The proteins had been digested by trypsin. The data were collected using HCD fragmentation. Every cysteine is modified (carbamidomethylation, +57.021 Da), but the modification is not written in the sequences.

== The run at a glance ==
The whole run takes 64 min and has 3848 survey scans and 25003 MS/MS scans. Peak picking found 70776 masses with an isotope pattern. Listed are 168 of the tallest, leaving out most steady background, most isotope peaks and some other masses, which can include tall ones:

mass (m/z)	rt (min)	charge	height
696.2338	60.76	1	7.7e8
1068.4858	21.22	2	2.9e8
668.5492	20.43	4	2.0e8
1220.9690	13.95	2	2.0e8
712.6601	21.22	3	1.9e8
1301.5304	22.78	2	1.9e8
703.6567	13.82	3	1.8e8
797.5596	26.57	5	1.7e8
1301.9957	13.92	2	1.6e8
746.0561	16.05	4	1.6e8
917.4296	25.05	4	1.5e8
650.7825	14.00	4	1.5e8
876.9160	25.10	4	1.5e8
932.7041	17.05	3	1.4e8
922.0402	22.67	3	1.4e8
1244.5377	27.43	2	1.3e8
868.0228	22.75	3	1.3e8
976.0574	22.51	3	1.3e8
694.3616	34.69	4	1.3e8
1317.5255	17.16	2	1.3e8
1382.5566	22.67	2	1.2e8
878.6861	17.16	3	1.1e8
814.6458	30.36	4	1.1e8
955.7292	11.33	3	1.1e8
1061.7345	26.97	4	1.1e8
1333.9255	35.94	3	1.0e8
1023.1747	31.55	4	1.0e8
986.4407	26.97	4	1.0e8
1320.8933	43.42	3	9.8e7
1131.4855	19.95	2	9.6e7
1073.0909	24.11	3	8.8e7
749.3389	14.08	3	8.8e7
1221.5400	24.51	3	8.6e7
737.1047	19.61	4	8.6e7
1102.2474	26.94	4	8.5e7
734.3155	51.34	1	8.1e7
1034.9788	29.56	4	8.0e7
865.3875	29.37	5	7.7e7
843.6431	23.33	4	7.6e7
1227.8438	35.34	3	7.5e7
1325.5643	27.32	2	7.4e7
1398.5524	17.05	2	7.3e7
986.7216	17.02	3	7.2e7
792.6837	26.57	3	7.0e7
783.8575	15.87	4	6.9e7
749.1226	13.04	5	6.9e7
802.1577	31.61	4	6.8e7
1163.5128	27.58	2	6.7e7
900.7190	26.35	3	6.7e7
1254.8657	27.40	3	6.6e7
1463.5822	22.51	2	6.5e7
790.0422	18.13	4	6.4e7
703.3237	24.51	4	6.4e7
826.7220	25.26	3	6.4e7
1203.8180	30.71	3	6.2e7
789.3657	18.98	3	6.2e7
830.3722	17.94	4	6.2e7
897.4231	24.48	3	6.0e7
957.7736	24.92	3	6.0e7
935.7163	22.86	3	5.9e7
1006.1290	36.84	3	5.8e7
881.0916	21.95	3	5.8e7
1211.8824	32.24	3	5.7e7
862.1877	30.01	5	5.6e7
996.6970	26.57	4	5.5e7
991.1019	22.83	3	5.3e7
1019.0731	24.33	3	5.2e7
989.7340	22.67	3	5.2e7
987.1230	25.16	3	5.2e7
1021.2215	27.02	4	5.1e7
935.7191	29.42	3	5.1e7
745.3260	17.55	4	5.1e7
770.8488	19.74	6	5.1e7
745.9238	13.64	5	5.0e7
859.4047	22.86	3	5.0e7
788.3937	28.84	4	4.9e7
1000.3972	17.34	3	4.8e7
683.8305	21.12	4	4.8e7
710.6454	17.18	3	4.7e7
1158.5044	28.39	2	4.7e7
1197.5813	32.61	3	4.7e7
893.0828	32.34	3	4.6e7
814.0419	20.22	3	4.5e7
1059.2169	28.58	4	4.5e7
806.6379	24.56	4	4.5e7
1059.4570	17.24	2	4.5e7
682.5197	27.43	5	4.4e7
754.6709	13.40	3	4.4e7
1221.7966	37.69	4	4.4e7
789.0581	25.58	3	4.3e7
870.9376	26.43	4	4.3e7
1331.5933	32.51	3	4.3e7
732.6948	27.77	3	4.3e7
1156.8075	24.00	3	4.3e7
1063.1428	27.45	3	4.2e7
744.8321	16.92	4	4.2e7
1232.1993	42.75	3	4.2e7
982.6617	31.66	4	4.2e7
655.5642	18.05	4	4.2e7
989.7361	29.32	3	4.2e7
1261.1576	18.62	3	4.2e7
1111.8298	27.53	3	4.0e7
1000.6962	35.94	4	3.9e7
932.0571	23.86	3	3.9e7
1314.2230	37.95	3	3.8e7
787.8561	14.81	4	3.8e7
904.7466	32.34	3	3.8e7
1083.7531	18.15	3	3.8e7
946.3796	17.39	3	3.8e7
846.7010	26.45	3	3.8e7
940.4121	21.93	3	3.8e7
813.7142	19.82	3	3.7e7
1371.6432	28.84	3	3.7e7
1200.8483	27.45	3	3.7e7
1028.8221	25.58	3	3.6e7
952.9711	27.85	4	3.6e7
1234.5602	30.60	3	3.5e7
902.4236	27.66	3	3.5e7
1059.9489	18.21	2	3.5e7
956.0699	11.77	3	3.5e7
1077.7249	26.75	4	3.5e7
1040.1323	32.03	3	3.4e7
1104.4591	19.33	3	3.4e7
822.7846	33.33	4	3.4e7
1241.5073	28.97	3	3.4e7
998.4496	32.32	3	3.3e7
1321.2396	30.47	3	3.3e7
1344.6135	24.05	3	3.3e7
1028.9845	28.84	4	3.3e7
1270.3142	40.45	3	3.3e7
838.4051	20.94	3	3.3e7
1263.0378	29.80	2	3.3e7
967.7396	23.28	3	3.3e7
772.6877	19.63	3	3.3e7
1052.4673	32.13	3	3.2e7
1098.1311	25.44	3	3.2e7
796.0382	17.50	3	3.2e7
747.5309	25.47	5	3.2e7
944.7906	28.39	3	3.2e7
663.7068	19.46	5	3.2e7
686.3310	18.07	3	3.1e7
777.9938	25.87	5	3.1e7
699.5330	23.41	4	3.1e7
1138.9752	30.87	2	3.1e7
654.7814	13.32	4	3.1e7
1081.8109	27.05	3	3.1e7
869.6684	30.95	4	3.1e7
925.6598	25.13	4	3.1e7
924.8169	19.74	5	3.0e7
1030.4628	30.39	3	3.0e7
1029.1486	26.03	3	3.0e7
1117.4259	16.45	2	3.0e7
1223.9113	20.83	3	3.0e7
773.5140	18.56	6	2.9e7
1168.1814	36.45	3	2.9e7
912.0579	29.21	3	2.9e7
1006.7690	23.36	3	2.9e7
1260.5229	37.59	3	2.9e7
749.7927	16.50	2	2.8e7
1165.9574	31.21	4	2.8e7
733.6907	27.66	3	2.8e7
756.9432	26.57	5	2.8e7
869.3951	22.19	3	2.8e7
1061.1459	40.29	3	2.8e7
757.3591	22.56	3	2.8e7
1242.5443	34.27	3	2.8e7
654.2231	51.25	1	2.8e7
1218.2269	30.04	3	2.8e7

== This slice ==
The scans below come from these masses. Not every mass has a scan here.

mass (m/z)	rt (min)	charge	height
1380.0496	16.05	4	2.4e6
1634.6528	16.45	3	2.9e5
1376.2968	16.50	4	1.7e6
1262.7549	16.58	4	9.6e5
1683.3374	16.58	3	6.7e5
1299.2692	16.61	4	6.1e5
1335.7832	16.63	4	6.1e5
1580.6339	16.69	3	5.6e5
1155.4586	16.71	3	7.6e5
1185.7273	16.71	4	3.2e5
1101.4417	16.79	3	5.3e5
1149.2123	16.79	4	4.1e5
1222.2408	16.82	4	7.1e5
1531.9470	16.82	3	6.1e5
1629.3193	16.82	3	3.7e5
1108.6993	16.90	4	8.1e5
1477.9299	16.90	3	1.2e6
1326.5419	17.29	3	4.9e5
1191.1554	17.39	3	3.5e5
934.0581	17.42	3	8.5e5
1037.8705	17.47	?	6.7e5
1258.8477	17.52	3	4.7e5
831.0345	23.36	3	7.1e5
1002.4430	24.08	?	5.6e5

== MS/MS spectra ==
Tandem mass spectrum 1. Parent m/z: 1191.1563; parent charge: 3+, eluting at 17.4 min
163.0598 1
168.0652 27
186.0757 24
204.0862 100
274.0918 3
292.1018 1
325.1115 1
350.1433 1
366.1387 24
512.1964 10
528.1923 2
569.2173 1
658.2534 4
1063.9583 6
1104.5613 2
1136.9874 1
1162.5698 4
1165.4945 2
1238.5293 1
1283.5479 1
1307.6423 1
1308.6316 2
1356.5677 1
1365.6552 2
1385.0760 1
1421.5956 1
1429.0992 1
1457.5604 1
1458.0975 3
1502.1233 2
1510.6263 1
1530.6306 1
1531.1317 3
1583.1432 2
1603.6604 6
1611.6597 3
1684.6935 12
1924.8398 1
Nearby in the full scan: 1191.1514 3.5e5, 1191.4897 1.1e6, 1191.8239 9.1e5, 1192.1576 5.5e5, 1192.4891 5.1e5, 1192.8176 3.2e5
Peak assignments: -
Best hit: no peptide assigned

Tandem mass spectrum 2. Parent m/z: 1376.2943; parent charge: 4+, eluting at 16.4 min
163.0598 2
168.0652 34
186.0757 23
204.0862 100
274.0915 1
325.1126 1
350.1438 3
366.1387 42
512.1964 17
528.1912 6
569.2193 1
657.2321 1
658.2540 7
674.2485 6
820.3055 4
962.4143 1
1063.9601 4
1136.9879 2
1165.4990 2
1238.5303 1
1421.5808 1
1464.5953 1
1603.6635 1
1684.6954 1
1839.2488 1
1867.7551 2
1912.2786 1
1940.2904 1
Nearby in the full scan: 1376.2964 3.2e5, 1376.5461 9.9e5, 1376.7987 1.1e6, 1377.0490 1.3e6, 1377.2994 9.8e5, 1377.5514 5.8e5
Peak assignments: -
Best hit: not identified

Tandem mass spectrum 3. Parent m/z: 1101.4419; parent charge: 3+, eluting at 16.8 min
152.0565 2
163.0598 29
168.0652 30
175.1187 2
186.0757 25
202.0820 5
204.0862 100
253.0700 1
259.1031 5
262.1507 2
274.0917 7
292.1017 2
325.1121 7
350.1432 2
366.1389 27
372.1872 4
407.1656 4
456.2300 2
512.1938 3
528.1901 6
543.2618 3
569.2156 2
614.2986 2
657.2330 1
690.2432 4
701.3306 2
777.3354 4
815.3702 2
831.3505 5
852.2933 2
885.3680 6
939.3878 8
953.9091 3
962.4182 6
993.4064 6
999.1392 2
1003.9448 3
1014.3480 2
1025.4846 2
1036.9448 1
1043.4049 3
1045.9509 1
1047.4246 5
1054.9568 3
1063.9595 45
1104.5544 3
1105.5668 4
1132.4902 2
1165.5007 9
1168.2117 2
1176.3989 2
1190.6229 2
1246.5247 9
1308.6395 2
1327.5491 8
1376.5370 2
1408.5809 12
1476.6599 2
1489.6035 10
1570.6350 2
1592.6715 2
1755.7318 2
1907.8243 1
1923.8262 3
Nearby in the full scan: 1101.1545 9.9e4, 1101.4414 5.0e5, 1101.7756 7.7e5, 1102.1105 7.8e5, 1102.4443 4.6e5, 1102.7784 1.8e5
Peak assignments: 175.12 y1 +R, 262.15 y2 +S, 456.23 y4 +GH, 543.26 y5 +S, 614.30 y6 +A, 701.33 y7 +S, 815.37 y8 +N, 202.08 b2 +NS, 259.10 b3 +G, 372.19 b4 +L, 168.07 ox HexNAc-2H2O, 186.08 ox HexNAc-H2O, 204.09 ox HexNAc, 366.14 ox HexHexNAc, 528.19 ox Hex2HexNAc, 777.34 Y2^3, 831.35 Y3^3, 885.37 Y4^3, 939.39 Y5^3, 962.42 Y0^2, 1063.96 Y1^2, 1165.50 Y2^2, 1246.52 Y3^2, 1327.55 Y4^2, 1408.58 Y5^2, 1923.83 Y0
Best hit: NSGLYTCQANNSASGHSR plus an N-glycan near 1378 Da; its composition is open, probable

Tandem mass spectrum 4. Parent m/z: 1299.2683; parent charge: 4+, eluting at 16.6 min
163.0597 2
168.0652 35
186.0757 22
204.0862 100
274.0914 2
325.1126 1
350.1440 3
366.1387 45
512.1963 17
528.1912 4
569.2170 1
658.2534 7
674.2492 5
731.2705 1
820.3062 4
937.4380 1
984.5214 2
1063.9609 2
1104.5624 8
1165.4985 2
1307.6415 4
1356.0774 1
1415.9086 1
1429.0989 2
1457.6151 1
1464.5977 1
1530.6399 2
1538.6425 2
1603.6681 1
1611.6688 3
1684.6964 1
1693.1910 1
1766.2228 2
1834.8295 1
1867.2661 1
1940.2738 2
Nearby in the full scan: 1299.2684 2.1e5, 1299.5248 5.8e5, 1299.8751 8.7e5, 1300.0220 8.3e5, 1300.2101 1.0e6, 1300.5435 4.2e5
Peak assignments: -
Best hit: unidentified

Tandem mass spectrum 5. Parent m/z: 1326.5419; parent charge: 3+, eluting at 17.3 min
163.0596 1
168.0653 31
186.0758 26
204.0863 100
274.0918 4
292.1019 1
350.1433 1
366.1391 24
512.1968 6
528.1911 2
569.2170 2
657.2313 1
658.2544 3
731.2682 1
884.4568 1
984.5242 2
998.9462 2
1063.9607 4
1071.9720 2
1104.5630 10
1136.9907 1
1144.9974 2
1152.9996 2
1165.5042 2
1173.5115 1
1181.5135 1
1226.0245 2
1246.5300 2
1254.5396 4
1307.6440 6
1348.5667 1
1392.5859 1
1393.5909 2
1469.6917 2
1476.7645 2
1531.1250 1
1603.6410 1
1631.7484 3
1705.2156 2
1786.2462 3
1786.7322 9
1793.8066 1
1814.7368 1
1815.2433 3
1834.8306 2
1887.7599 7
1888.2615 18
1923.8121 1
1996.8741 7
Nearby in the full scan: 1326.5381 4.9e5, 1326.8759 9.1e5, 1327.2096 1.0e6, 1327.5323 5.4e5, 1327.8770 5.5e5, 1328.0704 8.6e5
Peak assignments: -
Best hit: none found

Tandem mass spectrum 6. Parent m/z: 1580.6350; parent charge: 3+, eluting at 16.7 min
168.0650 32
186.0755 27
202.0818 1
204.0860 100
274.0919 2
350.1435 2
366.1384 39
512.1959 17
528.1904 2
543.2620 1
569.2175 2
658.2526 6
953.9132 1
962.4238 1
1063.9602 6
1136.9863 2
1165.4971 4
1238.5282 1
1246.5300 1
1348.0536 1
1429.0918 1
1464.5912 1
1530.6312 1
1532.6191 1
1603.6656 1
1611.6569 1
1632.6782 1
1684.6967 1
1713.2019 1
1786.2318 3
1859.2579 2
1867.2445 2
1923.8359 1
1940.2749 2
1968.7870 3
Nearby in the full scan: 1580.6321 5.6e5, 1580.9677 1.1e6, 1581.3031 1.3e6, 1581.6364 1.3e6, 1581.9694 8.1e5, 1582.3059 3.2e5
Peak assignments: -
Best hit: unknown

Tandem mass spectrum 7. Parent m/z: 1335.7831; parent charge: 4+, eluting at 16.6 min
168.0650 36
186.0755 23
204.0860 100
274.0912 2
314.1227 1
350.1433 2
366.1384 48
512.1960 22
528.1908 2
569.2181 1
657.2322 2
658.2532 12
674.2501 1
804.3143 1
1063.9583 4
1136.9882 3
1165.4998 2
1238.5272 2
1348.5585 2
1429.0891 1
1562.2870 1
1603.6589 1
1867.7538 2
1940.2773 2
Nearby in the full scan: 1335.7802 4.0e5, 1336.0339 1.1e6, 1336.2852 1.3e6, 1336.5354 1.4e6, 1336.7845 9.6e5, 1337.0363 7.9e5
Peak assignments: -
Best hit: no peptide assigned

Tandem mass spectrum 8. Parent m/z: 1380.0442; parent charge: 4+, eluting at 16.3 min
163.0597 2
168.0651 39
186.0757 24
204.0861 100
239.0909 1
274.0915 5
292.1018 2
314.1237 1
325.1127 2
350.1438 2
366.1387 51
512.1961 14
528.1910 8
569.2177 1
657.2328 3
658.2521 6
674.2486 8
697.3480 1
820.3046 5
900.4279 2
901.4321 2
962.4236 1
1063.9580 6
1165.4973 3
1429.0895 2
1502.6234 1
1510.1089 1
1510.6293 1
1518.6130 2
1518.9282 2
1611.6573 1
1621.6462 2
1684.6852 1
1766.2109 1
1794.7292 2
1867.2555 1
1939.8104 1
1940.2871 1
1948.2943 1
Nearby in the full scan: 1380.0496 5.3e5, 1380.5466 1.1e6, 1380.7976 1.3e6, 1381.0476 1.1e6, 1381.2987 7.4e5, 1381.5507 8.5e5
Peak assignments: -
Best hit: unassigned

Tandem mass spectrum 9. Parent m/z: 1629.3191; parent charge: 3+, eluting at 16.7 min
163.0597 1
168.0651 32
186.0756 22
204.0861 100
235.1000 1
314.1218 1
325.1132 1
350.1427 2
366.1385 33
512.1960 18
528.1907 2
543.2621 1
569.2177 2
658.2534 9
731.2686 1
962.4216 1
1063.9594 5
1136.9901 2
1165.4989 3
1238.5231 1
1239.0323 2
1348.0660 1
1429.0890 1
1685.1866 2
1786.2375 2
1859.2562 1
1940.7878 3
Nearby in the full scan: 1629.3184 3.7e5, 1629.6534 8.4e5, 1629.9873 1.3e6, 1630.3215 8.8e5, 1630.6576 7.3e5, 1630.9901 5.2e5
Peak assignments: -
Best hit: no reliable match

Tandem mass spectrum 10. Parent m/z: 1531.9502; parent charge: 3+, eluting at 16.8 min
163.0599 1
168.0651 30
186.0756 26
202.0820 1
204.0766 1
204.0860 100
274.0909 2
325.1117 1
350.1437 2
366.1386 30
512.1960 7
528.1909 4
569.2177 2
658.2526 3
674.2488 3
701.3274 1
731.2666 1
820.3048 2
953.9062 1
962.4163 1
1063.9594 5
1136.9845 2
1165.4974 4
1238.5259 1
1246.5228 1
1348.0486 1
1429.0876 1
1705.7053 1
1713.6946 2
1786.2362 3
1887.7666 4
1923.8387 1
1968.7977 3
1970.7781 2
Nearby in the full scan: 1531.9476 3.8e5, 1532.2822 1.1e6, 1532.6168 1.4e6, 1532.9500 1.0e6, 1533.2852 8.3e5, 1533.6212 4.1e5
Peak assignments: -
Best hit: none found

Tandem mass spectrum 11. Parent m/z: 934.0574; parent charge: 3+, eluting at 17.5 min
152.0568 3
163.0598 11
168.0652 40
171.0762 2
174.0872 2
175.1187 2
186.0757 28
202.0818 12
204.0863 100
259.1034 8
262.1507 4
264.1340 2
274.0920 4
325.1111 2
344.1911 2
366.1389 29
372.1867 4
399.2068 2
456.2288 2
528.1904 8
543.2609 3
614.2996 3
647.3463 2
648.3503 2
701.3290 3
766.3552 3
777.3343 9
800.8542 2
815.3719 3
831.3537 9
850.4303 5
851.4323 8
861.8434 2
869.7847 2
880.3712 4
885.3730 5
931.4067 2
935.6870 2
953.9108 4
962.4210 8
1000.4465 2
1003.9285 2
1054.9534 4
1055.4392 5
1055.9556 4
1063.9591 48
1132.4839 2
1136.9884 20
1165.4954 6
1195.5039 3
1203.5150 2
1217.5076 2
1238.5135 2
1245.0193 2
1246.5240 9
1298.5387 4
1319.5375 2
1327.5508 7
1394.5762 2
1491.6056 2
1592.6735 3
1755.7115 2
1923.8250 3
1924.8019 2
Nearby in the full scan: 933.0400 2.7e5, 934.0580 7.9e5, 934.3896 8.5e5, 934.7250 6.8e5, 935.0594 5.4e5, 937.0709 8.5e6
Peak assignments: 175.12 y1 +R, 262.15 y2 +S, 399.21 y3 +H, 456.23 y4 +G, 543.26 y5 +S, 614.30 y6 +A, 701.33 y7 +S, 815.37 y8 +N, 1000.45 y10 +AN, 202.08 b2 +NS, 259.10 b3 +G, 372.19 b4 +L, 174.09 a2, 344.19 a4, 168.07 ox HexNAc-2H2O, 186.08 ox HexNAc-H2O, 204.09 ox HexNAc, 366.14 ox HexHexNAc, 528.19 ox Hex2HexNAc, 777.33 Y2^3, 831.35 Y3^3, 885.37 Y4^3, 962.42 Y0^2, 1063.96 Y1^2, 1136.99 Y1+Fuc^2, 1165.50 Y2^2, 1238.51 Y2+Fuc^2, 1246.52 Y3^2, 1327.55 Y4^2, 1923.83 Y0
Best hit: NSGLYTCQANNSASGHSR, glycosylated (about 876 Da of glycan, composition uncertain), probable

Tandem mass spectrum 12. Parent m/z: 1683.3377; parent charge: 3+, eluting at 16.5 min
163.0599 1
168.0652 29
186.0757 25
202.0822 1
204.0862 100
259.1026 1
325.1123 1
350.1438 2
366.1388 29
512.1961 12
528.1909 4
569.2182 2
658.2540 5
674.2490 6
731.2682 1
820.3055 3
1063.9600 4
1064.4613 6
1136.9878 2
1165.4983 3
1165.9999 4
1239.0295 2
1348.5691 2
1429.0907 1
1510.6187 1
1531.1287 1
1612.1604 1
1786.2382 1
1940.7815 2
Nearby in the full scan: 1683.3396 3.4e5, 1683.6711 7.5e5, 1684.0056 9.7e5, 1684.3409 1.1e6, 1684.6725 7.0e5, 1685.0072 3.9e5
Peak assignments: -
Best hit: no peptide assigned

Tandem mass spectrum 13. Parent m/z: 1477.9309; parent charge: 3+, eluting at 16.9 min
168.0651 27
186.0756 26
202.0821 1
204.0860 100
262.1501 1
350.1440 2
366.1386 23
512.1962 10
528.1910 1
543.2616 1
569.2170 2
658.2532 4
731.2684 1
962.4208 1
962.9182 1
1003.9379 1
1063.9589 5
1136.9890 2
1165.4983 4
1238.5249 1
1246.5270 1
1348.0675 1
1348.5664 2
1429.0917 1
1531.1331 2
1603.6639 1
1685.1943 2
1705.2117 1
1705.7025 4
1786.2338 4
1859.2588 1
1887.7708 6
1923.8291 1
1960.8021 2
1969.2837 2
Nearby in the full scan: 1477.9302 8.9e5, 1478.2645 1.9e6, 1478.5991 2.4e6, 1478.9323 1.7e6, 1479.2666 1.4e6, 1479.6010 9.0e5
Peak assignments: -
Best hit: no reliable match

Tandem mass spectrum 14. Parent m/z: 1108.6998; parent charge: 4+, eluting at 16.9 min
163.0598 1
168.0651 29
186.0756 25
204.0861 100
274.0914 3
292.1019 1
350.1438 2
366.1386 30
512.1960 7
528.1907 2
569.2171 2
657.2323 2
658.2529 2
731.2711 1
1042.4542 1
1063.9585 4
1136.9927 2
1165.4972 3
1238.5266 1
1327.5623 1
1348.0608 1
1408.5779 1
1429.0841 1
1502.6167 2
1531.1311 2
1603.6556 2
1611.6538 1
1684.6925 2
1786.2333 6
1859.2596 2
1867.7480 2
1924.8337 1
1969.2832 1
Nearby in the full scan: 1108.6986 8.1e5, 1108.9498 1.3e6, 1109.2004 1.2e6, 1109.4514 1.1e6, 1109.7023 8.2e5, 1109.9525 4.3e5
Peak assignments: -
Best hit: unknown

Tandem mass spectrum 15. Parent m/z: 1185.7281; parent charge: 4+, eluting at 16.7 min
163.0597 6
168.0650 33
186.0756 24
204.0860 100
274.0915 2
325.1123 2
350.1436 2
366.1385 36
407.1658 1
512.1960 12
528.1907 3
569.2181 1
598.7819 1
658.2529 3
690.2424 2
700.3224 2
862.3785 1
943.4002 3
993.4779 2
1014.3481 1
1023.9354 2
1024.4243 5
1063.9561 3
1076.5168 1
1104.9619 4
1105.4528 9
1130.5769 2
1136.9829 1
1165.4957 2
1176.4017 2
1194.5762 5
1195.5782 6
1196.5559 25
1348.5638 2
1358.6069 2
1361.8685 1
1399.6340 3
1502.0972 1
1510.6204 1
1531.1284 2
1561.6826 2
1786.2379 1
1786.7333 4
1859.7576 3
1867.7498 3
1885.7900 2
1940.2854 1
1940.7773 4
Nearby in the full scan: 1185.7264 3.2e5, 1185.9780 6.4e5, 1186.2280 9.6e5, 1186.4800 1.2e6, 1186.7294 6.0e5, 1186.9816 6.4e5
Peak assignments: -
Best hit: unassigned

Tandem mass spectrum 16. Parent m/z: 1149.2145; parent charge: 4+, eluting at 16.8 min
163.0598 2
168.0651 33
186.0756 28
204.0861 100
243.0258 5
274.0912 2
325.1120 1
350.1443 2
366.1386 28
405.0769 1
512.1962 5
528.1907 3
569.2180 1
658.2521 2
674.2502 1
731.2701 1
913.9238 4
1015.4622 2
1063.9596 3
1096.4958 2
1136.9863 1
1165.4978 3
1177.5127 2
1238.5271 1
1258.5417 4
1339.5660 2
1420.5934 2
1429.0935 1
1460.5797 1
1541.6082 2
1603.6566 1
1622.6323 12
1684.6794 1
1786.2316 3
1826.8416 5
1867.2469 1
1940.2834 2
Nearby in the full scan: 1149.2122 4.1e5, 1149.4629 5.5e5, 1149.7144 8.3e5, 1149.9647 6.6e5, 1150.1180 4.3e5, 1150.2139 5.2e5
Peak assignments: -
Best hit: not identified

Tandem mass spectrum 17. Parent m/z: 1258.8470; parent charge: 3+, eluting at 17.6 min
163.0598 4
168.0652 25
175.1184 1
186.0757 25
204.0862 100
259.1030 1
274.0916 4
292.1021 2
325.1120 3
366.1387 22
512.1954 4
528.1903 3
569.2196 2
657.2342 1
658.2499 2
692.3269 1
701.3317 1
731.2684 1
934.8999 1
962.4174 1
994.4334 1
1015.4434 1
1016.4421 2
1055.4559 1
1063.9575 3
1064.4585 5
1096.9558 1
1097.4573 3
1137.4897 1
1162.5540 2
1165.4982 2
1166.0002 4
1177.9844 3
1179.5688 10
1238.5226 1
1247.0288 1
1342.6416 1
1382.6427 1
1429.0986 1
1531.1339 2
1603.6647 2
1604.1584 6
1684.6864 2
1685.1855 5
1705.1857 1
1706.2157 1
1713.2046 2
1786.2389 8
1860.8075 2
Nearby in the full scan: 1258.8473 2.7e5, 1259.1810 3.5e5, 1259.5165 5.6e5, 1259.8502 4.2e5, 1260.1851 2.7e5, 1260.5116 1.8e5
Peak assignments: -
Best hit: unassigned

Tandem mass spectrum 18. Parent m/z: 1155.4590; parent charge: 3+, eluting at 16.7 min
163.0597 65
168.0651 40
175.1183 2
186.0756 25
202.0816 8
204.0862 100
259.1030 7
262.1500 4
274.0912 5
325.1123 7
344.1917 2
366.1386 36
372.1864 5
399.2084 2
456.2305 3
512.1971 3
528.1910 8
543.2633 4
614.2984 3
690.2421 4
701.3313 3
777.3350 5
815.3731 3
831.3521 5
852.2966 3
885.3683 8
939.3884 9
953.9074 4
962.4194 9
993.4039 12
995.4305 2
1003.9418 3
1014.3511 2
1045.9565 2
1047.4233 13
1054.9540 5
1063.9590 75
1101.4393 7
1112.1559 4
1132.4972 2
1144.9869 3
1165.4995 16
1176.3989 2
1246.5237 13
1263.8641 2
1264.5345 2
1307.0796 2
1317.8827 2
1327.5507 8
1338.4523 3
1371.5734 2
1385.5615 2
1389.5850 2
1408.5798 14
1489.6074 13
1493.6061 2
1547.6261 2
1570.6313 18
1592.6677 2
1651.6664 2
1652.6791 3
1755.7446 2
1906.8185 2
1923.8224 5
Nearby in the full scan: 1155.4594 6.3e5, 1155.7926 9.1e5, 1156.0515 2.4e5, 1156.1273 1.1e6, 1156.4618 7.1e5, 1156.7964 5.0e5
Peak assignments: 175.12 y1 +R, 262.15 y2 +S, 399.21 y3 +H, 456.23 y4 +G, 543.26 y5 +S, 614.30 y6 +A, 701.33 y7 +S, 815.37 y8 +N, 1389.59 y13, 202.08 b2 +NS, 259.10 b3 +G, 372.19 b4 +L, 995.43 b9, 1371.57 y13-18, 344.19 a4, 168.07 ox HexNAc-2H2O, 186.08 ox HexNAc-H2O, 204.09 ox HexNAc, 366.14 ox HexHexNAc, 528.19 ox Hex2HexNAc, 777.34 Y2^3, 831.35 Y3^3, 885.37 Y4^3, 939.39 Y5^3, 962.42 Y0^2, 1063.96 Y1^2, 1165.50 Y2^2, 1246.52 Y3^2, 1327.55 Y4^2, 1408.58 Y5^2, 1923.82 Y0
Best hit: NSGLYTCQANNSASGHSR plus an N-glycan near 1541 Da; its composition is open, probable

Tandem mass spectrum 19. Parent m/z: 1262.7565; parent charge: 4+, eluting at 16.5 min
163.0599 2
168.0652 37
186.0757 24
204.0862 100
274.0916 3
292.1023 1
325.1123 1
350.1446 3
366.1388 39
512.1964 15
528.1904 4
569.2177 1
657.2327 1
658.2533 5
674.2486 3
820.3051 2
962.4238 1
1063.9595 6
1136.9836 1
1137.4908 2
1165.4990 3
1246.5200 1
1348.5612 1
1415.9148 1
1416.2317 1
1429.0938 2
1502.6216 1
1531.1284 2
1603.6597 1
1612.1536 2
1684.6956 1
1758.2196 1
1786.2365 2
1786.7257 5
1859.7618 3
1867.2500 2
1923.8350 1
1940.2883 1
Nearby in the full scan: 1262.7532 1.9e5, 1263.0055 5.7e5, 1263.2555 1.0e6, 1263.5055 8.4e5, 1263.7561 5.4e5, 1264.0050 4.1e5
Peak assignments: -
Best hit: none found

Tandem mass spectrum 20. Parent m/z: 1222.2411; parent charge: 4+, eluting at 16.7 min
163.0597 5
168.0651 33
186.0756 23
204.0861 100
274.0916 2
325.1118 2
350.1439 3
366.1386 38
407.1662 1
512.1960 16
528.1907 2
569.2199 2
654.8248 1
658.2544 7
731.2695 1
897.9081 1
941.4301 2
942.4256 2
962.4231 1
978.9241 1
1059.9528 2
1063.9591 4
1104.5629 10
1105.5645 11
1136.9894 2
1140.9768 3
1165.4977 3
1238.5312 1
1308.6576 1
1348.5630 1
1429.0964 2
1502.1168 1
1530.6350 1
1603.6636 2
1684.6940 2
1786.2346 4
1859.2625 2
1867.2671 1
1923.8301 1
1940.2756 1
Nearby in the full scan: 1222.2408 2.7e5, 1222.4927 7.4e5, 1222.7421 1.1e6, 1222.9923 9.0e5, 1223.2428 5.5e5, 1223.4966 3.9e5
Peak assignments: -
Best hit: no reliable match

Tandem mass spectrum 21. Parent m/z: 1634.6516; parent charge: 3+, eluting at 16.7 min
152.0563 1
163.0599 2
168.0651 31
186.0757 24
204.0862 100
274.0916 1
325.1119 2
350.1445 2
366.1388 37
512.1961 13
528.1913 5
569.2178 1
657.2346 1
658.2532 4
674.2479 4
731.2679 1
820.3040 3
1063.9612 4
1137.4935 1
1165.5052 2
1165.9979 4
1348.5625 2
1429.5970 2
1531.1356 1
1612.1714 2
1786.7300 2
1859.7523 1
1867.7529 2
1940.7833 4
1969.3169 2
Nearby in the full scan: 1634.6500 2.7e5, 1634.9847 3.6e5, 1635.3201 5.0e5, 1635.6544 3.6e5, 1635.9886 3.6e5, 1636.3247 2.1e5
Peak assignments: -
Best hit: no confident match

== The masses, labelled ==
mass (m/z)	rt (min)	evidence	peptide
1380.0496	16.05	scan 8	unknown
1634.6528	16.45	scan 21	unknown
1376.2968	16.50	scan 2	unknown
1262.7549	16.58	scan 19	unknown
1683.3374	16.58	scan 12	unknown
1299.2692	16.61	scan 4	unknown
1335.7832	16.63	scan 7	unknown
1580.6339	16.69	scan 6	unknown
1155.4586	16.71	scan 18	NSGLYTCQANNSASGHSR with an N-glycan of about 1541 Da, composition not settled
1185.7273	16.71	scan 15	unknown
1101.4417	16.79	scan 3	NSGLYTCQANNSASGHSR plus an N-glycan near 1378 Da; its composition is open
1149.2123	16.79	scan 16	unknown
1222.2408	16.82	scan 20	unknown
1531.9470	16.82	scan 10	unknown
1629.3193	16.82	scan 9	unknown
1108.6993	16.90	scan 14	unknown
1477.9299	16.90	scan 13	unknown
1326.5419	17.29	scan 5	unknown
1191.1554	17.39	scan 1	unknown
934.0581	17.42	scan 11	NSGLYTCQANNSASGHSR, glycosylated (about 876 Da of glycan, composition uncertain)
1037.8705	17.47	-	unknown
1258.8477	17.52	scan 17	unknown
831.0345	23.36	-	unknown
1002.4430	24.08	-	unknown